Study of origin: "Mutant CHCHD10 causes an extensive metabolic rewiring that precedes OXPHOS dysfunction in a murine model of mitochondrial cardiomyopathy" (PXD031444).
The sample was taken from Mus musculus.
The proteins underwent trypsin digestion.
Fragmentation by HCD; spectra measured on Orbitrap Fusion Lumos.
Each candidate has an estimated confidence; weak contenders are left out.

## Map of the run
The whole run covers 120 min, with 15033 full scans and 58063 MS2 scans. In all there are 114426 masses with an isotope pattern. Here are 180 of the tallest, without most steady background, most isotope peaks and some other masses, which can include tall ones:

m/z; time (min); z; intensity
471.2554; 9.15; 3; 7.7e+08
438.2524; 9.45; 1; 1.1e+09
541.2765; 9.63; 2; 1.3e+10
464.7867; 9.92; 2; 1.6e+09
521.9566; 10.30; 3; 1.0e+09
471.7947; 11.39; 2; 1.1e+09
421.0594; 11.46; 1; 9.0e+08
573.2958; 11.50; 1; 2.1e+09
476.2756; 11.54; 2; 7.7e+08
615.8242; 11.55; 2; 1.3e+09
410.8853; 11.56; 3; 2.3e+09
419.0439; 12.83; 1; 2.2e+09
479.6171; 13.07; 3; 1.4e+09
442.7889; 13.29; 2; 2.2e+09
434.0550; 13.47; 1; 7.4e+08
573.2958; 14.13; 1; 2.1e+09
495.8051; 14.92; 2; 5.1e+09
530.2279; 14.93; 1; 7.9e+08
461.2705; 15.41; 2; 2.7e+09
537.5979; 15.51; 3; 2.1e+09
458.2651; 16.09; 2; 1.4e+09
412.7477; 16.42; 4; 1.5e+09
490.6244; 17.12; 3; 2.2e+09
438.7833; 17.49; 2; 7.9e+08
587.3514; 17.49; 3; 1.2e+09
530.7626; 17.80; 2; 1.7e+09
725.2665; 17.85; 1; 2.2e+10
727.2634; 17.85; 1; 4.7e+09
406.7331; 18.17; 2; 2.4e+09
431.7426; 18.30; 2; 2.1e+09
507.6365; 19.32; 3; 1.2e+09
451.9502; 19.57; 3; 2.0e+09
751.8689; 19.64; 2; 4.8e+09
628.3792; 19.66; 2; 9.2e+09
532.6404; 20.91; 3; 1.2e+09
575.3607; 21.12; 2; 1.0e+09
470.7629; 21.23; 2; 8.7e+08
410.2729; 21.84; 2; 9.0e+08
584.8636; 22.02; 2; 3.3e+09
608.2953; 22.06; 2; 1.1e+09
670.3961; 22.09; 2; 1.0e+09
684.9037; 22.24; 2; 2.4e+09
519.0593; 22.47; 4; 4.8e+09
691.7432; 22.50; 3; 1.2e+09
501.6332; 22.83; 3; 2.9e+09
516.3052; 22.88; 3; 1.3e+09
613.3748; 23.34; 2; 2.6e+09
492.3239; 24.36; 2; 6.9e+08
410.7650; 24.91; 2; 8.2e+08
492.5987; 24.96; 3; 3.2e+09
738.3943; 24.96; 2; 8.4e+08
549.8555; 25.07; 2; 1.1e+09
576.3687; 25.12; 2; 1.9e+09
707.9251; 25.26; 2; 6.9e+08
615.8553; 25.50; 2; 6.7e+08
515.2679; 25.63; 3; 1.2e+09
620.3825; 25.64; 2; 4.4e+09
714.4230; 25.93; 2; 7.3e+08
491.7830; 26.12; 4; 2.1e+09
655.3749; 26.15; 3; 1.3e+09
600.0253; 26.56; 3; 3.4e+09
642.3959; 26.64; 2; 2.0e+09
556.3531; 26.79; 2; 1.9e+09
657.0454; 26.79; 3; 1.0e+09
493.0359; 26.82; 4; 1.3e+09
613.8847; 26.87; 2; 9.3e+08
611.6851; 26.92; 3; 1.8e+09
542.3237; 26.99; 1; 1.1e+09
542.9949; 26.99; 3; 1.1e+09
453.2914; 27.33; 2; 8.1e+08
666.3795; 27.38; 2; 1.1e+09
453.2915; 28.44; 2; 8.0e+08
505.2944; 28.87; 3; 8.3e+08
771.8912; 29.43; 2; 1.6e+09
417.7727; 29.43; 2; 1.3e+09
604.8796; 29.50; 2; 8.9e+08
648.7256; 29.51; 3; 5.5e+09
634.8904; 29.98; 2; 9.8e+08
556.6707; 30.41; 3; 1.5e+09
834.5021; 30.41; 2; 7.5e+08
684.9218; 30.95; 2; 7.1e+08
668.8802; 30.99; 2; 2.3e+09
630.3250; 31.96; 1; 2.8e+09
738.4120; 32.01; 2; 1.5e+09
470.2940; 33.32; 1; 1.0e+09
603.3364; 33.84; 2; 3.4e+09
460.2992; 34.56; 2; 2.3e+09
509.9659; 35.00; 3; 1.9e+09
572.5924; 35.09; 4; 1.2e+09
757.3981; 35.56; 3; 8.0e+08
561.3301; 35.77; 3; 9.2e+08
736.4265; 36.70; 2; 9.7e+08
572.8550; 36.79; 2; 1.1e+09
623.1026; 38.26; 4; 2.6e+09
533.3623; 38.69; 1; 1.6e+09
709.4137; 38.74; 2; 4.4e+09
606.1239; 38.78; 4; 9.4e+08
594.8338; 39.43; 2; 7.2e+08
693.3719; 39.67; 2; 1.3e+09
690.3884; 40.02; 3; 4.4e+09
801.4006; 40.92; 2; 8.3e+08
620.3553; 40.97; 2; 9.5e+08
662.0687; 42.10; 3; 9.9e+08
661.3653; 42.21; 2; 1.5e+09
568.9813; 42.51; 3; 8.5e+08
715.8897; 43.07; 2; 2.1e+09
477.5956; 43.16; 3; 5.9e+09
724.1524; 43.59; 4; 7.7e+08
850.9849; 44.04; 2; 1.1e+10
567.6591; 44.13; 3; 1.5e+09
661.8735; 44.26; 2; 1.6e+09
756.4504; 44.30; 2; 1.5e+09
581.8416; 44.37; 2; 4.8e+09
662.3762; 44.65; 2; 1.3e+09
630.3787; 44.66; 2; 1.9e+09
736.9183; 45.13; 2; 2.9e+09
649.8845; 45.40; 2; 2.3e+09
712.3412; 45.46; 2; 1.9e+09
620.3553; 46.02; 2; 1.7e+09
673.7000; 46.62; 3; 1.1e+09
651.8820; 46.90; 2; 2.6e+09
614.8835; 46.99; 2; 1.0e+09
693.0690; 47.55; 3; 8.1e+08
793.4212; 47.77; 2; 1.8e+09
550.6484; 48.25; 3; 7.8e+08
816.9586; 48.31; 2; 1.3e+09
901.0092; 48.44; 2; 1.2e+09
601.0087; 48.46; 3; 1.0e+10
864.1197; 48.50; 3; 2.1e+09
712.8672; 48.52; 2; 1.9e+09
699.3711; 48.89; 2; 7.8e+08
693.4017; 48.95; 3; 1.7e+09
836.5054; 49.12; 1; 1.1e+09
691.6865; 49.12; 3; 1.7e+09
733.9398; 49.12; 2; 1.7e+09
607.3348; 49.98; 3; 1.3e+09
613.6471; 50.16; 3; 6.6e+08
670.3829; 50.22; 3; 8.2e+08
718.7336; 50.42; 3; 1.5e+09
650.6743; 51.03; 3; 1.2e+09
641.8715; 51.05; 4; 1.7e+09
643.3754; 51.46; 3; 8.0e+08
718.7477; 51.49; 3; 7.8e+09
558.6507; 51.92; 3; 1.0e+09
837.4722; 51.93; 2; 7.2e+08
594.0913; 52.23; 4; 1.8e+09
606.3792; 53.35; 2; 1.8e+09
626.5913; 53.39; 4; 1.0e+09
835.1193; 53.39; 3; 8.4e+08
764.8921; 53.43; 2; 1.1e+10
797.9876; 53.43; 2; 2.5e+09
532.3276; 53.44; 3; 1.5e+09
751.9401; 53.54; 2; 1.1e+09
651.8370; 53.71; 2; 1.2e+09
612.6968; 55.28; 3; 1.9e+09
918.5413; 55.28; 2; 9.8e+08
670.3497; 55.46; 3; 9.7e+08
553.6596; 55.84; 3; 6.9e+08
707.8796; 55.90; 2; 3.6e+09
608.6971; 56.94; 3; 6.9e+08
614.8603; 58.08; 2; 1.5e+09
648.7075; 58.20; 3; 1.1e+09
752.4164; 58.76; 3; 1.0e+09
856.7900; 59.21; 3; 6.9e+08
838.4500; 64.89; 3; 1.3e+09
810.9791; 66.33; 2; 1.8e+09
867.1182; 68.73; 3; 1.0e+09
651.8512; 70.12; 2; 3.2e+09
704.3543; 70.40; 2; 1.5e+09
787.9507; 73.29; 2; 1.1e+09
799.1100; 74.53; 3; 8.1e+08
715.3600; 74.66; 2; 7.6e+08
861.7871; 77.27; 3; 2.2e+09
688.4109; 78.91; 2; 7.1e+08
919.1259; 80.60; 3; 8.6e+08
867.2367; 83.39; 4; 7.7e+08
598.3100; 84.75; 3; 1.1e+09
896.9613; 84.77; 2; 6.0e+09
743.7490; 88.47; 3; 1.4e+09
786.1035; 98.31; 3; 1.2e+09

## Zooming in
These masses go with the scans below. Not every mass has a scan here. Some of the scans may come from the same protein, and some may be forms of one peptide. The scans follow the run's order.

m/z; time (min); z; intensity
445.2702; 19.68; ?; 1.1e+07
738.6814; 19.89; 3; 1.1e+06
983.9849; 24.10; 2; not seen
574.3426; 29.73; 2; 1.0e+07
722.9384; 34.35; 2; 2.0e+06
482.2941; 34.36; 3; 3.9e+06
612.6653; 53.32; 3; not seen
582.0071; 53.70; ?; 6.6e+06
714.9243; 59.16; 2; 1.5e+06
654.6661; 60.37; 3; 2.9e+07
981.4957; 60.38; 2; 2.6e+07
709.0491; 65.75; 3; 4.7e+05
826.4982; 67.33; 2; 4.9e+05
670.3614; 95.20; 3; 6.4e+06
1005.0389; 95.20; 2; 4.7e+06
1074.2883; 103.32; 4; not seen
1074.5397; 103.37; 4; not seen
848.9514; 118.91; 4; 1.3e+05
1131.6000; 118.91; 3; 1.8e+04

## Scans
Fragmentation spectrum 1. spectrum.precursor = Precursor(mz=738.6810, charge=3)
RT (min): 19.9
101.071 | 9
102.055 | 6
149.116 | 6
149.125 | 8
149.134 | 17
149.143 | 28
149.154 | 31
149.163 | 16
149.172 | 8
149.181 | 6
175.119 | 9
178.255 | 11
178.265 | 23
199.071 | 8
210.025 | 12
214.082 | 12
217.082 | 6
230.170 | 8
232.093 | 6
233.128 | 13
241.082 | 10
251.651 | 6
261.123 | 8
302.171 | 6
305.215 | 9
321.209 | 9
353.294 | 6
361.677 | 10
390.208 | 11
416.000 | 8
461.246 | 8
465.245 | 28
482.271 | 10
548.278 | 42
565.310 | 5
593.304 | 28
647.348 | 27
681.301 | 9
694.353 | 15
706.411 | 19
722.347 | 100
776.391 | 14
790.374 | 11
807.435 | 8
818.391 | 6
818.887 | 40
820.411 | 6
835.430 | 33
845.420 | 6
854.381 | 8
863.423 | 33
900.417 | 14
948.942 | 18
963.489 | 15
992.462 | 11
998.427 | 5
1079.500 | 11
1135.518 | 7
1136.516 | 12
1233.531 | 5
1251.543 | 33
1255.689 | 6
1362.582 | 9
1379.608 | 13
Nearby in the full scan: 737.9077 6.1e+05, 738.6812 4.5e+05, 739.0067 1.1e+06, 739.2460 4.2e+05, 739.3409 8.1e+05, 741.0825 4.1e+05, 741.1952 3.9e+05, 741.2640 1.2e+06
Likeliest peptide: [TMTpro]-C[Carbamidomethyl]QEIQN[Deamidated]GSESEVSASQR 99%
Protein: Protein SGT1 homolog (Sugt1, Q9CX34)
Peak annotations: 175.119 -> y1; 390.208 -> y3; 461.246 -> y4; 548.278 -> y5; 647.348 -> y6; 776.391 -> y7; 863.423 -> y8; 992.462 -> y9; 1079.500 -> y10; 1136.516 -> y11; 1251.543 -> y12; 1379.608 -> y13; 465.245 -> b1; 593.304 -> b2; 722.347 -> b3; 835.430 -> b4; 963.489 -> b5; 1233.531 -> y12-H2O; 1362.582 -> y13-NH3; 681.301 -> y13-H2O++; 565.310 -> a2; 694.353 -> a3; 807.435 -> a4; 199.071 -> int. SE-H2O; 217.082 -> int. SE; 101.071 -> immonium Q; 102.055 -> immonium E; 305.215 -> intact tag

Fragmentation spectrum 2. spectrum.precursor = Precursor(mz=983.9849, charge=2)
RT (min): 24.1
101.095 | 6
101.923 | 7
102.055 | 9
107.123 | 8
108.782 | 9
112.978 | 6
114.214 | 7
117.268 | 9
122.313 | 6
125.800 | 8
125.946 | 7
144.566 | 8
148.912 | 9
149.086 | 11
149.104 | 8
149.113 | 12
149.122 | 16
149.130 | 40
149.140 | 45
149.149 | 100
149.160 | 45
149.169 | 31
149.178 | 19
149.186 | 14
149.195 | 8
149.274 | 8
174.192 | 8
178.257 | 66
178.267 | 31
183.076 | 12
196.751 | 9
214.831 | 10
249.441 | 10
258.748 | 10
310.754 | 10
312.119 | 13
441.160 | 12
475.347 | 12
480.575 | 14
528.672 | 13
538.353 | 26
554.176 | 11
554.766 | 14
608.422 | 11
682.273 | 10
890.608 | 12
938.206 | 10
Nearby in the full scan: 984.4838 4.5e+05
Likeliest peptide: none found

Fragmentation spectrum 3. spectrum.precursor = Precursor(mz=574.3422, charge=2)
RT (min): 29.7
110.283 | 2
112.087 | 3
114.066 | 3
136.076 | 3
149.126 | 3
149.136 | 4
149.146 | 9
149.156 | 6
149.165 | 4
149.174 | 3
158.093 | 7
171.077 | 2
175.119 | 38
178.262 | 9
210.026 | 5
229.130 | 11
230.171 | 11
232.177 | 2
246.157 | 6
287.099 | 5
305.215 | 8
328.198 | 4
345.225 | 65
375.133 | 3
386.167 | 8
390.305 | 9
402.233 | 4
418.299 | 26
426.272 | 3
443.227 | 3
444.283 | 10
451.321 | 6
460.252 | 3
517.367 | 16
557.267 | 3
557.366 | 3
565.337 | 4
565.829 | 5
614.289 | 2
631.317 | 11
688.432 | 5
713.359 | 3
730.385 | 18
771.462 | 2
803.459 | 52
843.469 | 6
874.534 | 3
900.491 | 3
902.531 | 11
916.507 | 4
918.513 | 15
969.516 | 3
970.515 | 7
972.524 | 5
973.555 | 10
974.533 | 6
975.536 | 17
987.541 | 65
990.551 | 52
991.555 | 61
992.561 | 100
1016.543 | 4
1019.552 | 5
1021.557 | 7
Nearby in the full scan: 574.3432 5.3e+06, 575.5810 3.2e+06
Likeliest peptide: [TMTpro]-LVGNDVAR 99%
Protein: Lipoprotein lipase (Lpl, P11152)
Peak annotations: 175.119 -> y1; 246.157 -> y2; 345.225 -> y3; 460.252 -> y4; 631.317 -> y6; 730.385 -> y7; 418.299 -> b1; 517.367 -> b2; 688.432 -> b4; 803.459 -> b5; 902.531 -> b6; 158.093 -> y1-NH3; 229.130 -> y2-NH3; 328.198 -> y3-NH3; 443.227 -> y4-NH3; 557.267 -> y5-NH3; 614.289 -> y6-NH3; 713.359 -> y7-NH3; 390.305 -> a1; 874.534 -> a6; 565.337 -> prec-H2O++; 565.829 -> prec-NH3++; 287.099 -> int. GND; 386.167 -> int. VGND; 112.087 -> immonium R-NH3; 305.215 -> intact tag

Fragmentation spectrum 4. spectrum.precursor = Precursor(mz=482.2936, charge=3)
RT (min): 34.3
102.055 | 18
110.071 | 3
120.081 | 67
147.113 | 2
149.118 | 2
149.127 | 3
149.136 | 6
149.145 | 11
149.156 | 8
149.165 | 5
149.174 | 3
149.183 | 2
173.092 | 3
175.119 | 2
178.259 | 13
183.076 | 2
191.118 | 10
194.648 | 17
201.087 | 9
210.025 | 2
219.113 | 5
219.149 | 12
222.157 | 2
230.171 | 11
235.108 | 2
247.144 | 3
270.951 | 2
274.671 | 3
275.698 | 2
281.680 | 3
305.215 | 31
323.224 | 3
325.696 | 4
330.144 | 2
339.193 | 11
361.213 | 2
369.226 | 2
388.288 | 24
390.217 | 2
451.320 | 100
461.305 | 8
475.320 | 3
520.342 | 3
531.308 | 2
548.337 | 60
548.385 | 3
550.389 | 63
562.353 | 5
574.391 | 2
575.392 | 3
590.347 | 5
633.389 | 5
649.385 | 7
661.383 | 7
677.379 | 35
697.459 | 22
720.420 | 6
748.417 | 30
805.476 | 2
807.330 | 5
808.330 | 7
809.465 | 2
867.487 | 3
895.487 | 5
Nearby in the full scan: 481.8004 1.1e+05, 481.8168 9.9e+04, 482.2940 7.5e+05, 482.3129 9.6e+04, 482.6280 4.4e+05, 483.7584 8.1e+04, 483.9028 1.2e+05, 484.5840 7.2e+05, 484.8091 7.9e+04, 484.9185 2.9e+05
Likeliest peptide: DK[TMTpro]EAFVK[TMTpro] 90%
Protein: NADP-dependent malic enzyme, mitochondrial (Me3, Q8BMF3)
Peak annotations: 451.320 -> y1; 550.389 -> y2; 275.698 -> y2++; 697.459 -> y3; 548.337 -> b2; 274.671 -> b2++; 677.379 -> b3; 339.193 -> b3++; 748.417 -> b4; 895.487 -> b5; 531.308 -> b2-NH3; 520.342 -> a2; 649.385 -> a3; 720.420 -> a4; 867.487 -> a5; 173.092 -> int. EA-CO; 183.076 -> int. EA-H2O; 191.118 -> int. AF-CO; 201.087 -> int. EA; 219.113 -> int. AF; 219.149 -> int. FV-CO; 247.144 -> int. FV; 562.353 -> int. K[TMTpro]E; 633.389 -> int. K[TMTpro]EA; 102.055 -> immonium E; 120.081 -> immonium F; 305.215 -> intact tag

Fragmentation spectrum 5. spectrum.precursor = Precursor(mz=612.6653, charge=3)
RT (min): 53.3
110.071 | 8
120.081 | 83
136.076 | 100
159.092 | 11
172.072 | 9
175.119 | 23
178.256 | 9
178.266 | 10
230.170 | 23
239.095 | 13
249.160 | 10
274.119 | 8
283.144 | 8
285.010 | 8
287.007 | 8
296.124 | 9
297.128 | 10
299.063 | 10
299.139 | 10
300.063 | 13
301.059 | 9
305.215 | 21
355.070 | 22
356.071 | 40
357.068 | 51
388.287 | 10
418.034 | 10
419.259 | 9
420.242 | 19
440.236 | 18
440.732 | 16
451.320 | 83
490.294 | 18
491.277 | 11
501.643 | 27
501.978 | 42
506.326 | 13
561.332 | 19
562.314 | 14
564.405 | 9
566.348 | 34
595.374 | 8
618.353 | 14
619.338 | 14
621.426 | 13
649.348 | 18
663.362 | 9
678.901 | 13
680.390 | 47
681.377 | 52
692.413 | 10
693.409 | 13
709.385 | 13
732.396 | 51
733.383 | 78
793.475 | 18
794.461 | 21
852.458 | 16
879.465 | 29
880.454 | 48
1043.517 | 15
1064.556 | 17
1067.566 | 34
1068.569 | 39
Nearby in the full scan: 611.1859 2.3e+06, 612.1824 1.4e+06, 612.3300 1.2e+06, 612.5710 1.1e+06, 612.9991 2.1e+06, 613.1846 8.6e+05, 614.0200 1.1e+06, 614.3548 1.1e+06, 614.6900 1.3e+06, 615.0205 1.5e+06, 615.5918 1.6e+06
Likeliest peptide: [TMTpro]-N[Deamidated]AAGNFYINDK[TMTpro] 45% or [TMTpro]-NAAGN[Deamidated]FYINDK[TMTpro] 45%
Protein: Delta-1-pyrroline-5-carboxylate dehydrogenase, mitochondrial (Aldh4a1, Q8CHT0)
Peak annotations, assuming the first: 451.320 -> y1; 566.348 -> y2; 680.390 -> y3; 793.475 -> y4; 420.242 -> b1; 491.277 -> b2; 562.314 -> b3; 619.338 -> b4; 733.383 -> b5; 880.454 -> b6; 1043.517 -> b7; 663.362 -> y3-NH3; 852.458 -> a6; 120.081 -> immonium F; 136.076 -> immonium Y; 305.215 -> intact tag

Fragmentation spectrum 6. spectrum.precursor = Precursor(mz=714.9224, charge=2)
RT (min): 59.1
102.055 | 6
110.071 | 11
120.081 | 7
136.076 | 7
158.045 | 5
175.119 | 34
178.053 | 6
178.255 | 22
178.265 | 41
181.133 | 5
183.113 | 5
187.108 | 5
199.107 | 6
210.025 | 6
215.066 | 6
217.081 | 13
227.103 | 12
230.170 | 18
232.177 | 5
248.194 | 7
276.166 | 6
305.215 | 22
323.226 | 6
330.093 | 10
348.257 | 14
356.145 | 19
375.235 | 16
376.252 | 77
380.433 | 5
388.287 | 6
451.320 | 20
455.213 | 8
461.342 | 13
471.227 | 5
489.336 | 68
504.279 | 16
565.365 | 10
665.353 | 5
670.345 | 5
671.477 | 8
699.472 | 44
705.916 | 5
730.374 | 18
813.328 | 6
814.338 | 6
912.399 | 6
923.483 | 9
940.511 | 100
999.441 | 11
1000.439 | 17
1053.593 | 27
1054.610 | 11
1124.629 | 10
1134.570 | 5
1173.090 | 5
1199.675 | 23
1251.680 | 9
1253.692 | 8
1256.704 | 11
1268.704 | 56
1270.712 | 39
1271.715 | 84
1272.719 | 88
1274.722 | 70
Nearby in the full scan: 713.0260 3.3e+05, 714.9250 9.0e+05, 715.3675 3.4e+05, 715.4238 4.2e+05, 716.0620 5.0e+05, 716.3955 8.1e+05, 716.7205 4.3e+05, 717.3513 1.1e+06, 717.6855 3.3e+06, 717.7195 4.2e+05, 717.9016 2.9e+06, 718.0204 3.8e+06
Likeliest peptide: [TMTpro]-AIPLPEEVTR 99%
Protein: Elongation factor-like GTPase 1 (Efl1, Q8C0D5)
Peak annotations: 175.119 -> y1; 276.166 -> y2; 375.235 -> y3; 504.279 -> y4; 730.374 -> y6; 940.511 -> y8; 1053.593 -> y9; 376.252 -> b1; 489.336 -> b2; 699.472 -> b4; 1054.610 -> b7; 923.483 -> y8-NH3; 348.257 -> a1; 461.342 -> a2; 671.477 -> a4; 705.916 -> prec-H2O++; 356.145 -> int. PEE; 455.213 -> int. PEEV; 665.353 -> int. PLPEEV; 102.055 -> immonium E; 305.215 -> intact tag

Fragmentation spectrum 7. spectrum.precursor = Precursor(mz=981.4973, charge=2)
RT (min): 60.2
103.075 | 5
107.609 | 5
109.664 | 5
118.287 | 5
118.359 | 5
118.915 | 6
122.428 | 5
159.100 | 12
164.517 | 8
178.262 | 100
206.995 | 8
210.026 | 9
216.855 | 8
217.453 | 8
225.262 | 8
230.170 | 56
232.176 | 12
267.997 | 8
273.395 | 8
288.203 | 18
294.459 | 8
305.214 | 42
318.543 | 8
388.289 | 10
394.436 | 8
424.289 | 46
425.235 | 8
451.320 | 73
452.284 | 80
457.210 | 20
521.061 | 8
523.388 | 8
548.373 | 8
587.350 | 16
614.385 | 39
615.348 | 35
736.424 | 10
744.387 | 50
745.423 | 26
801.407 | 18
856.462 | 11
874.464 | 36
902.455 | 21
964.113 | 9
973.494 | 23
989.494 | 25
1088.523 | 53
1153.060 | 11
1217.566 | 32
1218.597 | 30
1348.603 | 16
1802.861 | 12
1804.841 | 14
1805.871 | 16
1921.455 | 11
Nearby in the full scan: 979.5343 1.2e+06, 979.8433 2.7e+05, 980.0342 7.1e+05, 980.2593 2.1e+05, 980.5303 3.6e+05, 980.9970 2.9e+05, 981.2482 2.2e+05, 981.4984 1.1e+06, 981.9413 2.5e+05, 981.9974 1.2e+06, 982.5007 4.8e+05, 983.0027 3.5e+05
Likeliest peptide: [TMTpro]-FYEGTADEMYK[TMTpro] 99%
Protein: Hydroxyacylglutathione hydrolase, mitochondrial (Hagh, Q99KB8)
Peak annotations: 451.320 -> y1; 614.385 -> y2; 745.423 -> y3; 874.464 -> y4; 989.494 -> y5; 1218.597 -> y8; 452.284 -> b1; 615.348 -> b2; 744.387 -> b3; 801.407 -> b4; 902.455 -> b5; 973.494 -> b6; 1088.523 -> b7; 1217.566 -> b8; 1348.603 -> b9; 856.462 -> y4-H2O; 424.289 -> a1; 587.350 -> a2; 305.214 -> intact tag

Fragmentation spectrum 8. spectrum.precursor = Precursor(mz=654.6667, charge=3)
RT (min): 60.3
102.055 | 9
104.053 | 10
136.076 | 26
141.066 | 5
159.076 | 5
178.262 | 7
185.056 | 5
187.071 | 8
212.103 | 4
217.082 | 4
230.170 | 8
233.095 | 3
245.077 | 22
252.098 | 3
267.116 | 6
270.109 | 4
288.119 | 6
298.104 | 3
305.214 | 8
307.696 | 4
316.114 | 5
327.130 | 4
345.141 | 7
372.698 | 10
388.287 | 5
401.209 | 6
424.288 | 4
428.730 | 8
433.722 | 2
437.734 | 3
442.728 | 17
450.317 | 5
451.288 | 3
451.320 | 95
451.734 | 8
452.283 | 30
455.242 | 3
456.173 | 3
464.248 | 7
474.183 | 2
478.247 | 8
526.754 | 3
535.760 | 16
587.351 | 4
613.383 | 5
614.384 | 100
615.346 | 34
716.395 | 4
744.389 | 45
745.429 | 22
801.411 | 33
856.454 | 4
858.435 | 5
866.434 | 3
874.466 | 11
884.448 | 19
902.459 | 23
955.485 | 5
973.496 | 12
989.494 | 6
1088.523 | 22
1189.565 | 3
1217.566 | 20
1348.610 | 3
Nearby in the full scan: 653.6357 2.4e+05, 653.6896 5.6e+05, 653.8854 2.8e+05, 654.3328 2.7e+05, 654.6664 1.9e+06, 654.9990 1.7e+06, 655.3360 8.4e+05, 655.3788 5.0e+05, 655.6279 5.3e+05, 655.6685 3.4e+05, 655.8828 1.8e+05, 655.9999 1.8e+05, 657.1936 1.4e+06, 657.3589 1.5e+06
Same neutral mass as scan 7, at another charge and at about the same time. The peaks in common include that scan's b7, b8, b9, y1, y2, y3, y4 and y5.
Likeliest peptide: [TMTpro]-FYEGTADEMYK[TMTpro] 99%
Protein: Hydroxyacylglutathione hydrolase, mitochondrial (Hagh, Q99KB8)
Peak annotations: 451.320 -> y1; 614.384 -> y2; 307.696 -> y2++; 745.429 -> y3; 874.466 -> y4; 437.734 -> y4++; 989.494 -> y5; 452.283 -> b1; 615.346 -> b2; 744.389 -> b3; 801.411 -> b4; 902.459 -> b5; 973.496 -> b6; 1088.523 -> b7; 1217.566 -> b8; 1348.610 -> b9; 856.454 -> y4-H2O; 428.730 -> y4-H2O++; 884.448 -> b5-H2O; 955.485 -> b6-H2O; 424.288 -> a1; 587.351 -> a2; 716.395 -> a3; 1189.565 -> a8; 141.066 -> int. GT-H2O; 159.076 -> int. GT; 187.071 -> int. EG; 217.082 -> int. DE-CO; 245.077 -> int. DE; 270.109 -> int. EGT-H2O; 288.119 -> int. EGT; 298.104 -> int. ADE-H2O; 316.114 -> int. ADE; 345.141 -> int. GTAD; 102.055 -> immonium E; 104.053 -> immonium M; 136.076 -> immonium Y; 305.214 -> intact tag

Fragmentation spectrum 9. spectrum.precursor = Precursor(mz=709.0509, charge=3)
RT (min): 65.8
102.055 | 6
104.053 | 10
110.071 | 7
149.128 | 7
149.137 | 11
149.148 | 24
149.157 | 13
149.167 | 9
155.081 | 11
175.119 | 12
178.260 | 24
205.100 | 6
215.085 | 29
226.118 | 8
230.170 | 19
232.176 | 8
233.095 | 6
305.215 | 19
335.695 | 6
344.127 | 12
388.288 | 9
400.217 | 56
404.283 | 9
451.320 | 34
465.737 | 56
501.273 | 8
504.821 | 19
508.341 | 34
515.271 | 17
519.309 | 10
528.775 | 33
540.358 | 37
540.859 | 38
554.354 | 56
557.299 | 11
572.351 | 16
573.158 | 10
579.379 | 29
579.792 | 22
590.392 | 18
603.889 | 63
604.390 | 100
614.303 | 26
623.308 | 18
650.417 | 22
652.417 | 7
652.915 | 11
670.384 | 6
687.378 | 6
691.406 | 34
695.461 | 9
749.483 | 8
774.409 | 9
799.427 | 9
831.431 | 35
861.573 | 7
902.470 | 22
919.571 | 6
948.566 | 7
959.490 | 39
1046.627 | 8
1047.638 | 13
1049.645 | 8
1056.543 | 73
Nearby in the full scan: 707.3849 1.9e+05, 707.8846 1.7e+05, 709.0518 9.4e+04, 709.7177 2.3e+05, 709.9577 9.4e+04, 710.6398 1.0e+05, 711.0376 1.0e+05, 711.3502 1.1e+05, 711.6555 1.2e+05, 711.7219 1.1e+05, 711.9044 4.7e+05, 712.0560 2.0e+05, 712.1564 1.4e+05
Likeliest peptide: [TMTpro]-DHIEMVESMVAAGK[TMTpro] 99%
Protein: Adenosine 5'-monophosphoramidase HINT3 (Hint3, Q9CPS6)
Peak annotations: 451.320 -> y1; 508.341 -> y2; 579.379 -> y3; 650.417 -> y4; 749.483 -> y5; 557.299 -> b2; 670.384 -> b3; 335.695 -> b3++; 799.427 -> b4; 400.217 -> b4++; 465.737 -> b5++; 515.271 -> b6++; 579.792 -> b7++; 623.308 -> b8++; 614.303 -> b8-H2O++; 102.055 -> immonium E; 104.053 -> immonium M; 110.071 -> immonium H; 305.215 -> intact tag

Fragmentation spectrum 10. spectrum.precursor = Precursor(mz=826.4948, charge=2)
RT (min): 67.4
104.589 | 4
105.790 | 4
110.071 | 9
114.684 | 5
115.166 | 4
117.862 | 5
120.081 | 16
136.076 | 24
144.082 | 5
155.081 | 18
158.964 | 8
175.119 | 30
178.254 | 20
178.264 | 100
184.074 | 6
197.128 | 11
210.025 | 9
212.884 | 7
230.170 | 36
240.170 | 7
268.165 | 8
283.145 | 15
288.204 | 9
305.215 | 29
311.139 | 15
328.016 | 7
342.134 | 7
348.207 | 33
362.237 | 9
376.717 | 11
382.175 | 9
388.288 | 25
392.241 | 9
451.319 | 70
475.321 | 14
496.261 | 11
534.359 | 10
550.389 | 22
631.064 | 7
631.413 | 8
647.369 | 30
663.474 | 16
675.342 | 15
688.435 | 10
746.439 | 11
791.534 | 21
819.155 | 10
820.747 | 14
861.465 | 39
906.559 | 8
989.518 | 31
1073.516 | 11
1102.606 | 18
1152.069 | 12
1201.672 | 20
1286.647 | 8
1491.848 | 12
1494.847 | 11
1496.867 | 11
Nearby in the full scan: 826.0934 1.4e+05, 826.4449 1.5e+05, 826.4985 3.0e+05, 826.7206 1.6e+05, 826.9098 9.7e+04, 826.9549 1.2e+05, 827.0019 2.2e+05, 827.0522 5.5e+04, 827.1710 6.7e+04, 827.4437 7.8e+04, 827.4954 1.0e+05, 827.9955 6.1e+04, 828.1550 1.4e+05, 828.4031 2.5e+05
Likeliest peptide: [TMTpro]-GLGDVDQLVK[TMTpro] 99%
Protein: Lipoprotein lipase (Lpl, P11152)
Peak annotations: 451.319 -> y1; 550.389 -> y2; 663.474 -> y3; 791.534 -> y4; 906.559 -> y5; 362.237 -> b1; 475.321 -> b2; 647.369 -> b4; 746.439 -> b5; 861.465 -> b6; 989.518 -> b7; 1102.606 -> b8; 1201.672 -> b9; 305.215 -> intact tag

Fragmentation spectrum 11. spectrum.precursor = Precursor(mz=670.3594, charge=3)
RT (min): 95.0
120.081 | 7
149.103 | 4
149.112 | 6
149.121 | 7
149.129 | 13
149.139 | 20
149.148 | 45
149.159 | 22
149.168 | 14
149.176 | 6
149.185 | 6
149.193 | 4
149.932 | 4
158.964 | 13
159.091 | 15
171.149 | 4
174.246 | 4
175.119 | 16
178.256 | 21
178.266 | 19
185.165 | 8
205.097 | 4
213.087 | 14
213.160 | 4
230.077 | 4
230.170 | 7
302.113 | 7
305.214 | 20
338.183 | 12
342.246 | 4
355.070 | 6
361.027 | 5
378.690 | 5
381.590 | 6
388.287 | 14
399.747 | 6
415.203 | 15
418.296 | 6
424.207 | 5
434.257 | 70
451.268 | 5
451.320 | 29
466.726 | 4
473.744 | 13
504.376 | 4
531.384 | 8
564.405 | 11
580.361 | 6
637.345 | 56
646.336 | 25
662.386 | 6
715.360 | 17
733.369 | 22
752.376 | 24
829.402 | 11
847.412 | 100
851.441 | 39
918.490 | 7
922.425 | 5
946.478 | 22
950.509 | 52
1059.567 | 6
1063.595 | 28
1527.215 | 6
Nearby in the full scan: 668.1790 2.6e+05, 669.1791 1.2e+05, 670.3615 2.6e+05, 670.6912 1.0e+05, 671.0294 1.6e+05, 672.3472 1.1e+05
Likeliest peptide: [TMTpro]-EPDSNVIVVDWLYR 99%
Protein: Lipoprotein lipase (Lpl, P11152)
Peak annotations: 175.119 -> y1; 338.183 -> y2; 451.268 -> y3; 637.345 -> y4; 752.376 -> y5; 851.441 -> y6; 950.509 -> y7; 1063.595 -> y8; 434.257 -> b1; 646.336 -> b3; 733.369 -> b4; 847.412 -> b5; 946.478 -> b6; 1059.567 -> b7; 715.360 -> b4-H2O; 829.402 -> b5-H2O; 918.490 -> a6; 185.165 -> int. VI-CO; 213.087 -> int. PD; 213.160 -> int. VI; 302.113 -> int. DW; 159.091 -> immonium W; 305.214 -> intact tag

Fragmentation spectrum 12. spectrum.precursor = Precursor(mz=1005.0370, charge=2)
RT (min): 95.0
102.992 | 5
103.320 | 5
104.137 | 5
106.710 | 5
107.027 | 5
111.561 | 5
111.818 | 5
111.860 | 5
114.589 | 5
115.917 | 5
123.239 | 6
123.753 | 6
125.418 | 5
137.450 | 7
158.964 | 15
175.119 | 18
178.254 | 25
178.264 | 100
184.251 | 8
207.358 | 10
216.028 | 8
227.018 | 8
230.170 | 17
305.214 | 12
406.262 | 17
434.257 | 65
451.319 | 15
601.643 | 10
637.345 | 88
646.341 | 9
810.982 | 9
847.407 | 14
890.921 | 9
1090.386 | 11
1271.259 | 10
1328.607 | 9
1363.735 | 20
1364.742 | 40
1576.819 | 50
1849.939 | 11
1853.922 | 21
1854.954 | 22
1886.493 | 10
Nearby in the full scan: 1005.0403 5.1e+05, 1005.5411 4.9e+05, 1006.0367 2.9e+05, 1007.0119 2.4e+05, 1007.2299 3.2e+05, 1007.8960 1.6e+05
The same neutral mass as scan 11, at another charge and at about the same time. The peaks in common include scan 11's b1, b3, b5, y1 and y4.
Likeliest peptide: [TMTpro]-EPDSNVIVVDWLYR 90%
Protein: Lipoprotein lipase (Lpl, P11152)
Peak annotations: 175.119 -> y1; 637.345 -> y4; 1363.735 -> y11; 434.257 -> b1; 646.341 -> b3; 847.407 -> b5; 406.262 -> a1; 305.214 -> intact tag

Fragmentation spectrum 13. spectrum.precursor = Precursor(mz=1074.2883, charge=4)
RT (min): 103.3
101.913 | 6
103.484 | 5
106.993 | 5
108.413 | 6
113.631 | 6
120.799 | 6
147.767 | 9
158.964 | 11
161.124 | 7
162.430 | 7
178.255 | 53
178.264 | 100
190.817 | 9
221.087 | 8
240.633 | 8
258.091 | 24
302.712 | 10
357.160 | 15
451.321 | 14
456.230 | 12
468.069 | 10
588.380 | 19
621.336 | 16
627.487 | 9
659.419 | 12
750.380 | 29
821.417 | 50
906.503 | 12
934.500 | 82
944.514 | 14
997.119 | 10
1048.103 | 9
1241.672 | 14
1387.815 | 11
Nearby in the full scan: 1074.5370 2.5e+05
Likeliest peptide: [TMTpro]-GQMEAIPC[Carbamidomethyl]VVGDEEVWTSDIQYQLSPFNHAHK[TMTpro] 90%
Protein: Delta-1-pyrroline-5-carboxylate dehydrogenase, mitochondrial (Aldh4a1, Q8CHT0)
Peak annotations: 451.321 -> y1; 588.380 -> y2; 659.419 -> y3; 1241.672 -> y8; 621.336 -> b3; 750.380 -> b4; 821.417 -> b5; 934.500 -> b6; 906.503 -> a6; 357.160 -> int. PC[Carbamidomethyl]V; 456.230 -> int. PC[Carbamidomethyl]VV

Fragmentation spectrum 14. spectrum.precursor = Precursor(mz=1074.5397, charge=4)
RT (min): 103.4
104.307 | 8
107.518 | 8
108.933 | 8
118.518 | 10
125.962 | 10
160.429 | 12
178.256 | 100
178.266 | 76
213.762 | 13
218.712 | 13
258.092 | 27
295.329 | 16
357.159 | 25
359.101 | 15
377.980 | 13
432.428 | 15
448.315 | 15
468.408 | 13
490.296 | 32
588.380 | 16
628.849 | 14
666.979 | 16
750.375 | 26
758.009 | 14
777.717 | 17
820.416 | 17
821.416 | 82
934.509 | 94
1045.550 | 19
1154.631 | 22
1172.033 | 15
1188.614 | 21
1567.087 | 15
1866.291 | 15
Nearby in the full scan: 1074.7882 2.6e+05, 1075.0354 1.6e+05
Likeliest peptide: [TMTpro]-GQMEAIPC[Carbamidomethyl]VVGDEEVWTSDIQYQLSPFNHAHK[TMTpro] isolated at M+1 60%
Protein: Delta-1-pyrroline-5-carboxylate dehydrogenase, mitochondrial (Aldh4a1, Q8CHT0), if the peptide is right
Peak annotations: 588.380 -> y2; 1154.631 -> y7; 1188.614 -> y17++; 490.296 -> b2; 750.375 -> b4; 821.416 -> b5; 934.509 -> b6; 357.159 -> int. PC[Carbamidomethyl]V

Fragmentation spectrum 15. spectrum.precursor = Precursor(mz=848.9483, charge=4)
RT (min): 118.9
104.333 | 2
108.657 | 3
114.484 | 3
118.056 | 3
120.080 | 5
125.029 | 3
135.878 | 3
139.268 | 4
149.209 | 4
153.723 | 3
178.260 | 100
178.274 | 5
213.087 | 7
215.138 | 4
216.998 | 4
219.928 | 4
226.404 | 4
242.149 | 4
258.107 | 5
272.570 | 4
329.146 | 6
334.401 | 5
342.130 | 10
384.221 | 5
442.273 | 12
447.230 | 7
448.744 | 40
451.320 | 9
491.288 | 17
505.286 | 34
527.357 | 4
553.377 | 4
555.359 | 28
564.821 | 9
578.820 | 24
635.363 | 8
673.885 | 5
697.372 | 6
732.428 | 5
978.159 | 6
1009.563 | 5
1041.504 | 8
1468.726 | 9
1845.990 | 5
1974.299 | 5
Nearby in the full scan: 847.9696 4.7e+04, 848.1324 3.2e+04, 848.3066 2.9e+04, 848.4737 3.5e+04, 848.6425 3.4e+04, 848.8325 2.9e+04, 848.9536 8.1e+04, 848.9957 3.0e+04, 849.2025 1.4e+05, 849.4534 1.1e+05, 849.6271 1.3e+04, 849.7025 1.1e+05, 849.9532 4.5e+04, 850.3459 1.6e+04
Likeliest peptide: [TMTpro]-HIPDEIFLLTAEQIAQEVSEQHLSQGR 90%
Protein: NADP-dependent malic enzyme, mitochondrial (Me3, Q8BMF3)
Peak annotations: 447.230 -> y4; 697.372 -> y6; 1041.504 -> y9; 1468.726 -> y13; 442.273 -> b1; 555.359 -> b2; 384.221 -> b4++; 448.744 -> b5++; 1009.563 -> b6; 505.286 -> b6++; 578.820 -> b7++; 635.363 -> b8++; 527.357 -> a2; 213.087 -> int. PD; 215.138 -> int. LT; 242.149 -> int. QI; 258.107 -> int. EQ; 329.146 -> int. AEQ; 342.130 -> int. PDE; 120.080 -> immonium F

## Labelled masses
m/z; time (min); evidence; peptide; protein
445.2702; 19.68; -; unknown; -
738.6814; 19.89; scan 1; [TMTpro]-C[Carbamidomethyl]QEIQN[Deamidated]GSESEVSASQR; Sugt1
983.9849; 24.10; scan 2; unknown; -
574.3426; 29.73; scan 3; [TMTpro]-LVGNDVAR; Lpl
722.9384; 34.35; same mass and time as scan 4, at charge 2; DK[TMTpro]EAFVK[TMTpro]; Me3
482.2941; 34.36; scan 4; DK[TMTpro]EAFVK[TMTpro]; Me3
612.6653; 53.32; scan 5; [TMTpro]-N[Deamidated]AAGNFYINDK[TMTpro] (site uncertain); Aldh4a1
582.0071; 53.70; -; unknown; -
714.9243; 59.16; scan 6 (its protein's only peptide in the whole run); [TMTpro]-AIPLPEEVTR; Efl1 (rests on one peptide)
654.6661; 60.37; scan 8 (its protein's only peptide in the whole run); [TMTpro]-FYEGTADEMYK[TMTpro]; Hagh (rests on one peptide)
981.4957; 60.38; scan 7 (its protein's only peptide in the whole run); [TMTpro]-FYEGTADEMYK[TMTpro]; Hagh (rests on one peptide)
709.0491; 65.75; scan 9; [TMTpro]-DHIEMVESMVAAGK[TMTpro]; Hint3
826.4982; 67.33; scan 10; [TMTpro]-GLGDVDQLVK[TMTpro]; Lpl
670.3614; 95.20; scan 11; [TMTpro]-EPDSNVIVVDWLYR; Lpl
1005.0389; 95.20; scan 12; [TMTpro]-EPDSNVIVVDWLYR; Lpl
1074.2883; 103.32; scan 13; [TMTpro]-GQMEAIPC[Carbamidomethyl]VVGDEEVWTSDIQYQLSPFNHAHK[TMTpro]; Aldh4a1
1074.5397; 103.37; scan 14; [TMTpro]-GQMEAIPC[Carbamidomethyl]VVGDEEVWTSDIQYQLSPFNHAHK[TMTpro] isolated at M+1 (uncertain); Aldh4a1, if the peptide is right
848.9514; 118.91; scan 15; [TMTpro]-HIPDEIFLLTAEQIAQEVSEQHLSQGR; Me3
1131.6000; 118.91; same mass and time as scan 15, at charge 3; [TMTpro]-HIPDEIFLLTAEQIAQEVSEQHLSQGR; Me3

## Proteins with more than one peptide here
- Scans 3, 10, 11 and 12: 3 peptides of Lipoprotein lipase (Lpl, P11152). These scans cover residues 103-116, 130-137 and 256-265 of its 474 residues.
- Scans 4 and 15: 2 peptides of NADP-dependent malic enzyme, mitochondrial (Me3, Q8BMF3). These scans cover residues 507-533 and 570-576 of its 604 residues.
- Scans 5 and 13: 2 peptides of Delta-1-pyrroline-5-carboxylate dehydrogenase, mitochondrial (Aldh4a1, Q8CHT0). These scans cover residues 58-89 and 498-508 of its 562 residues. Scan 14 may belong here too.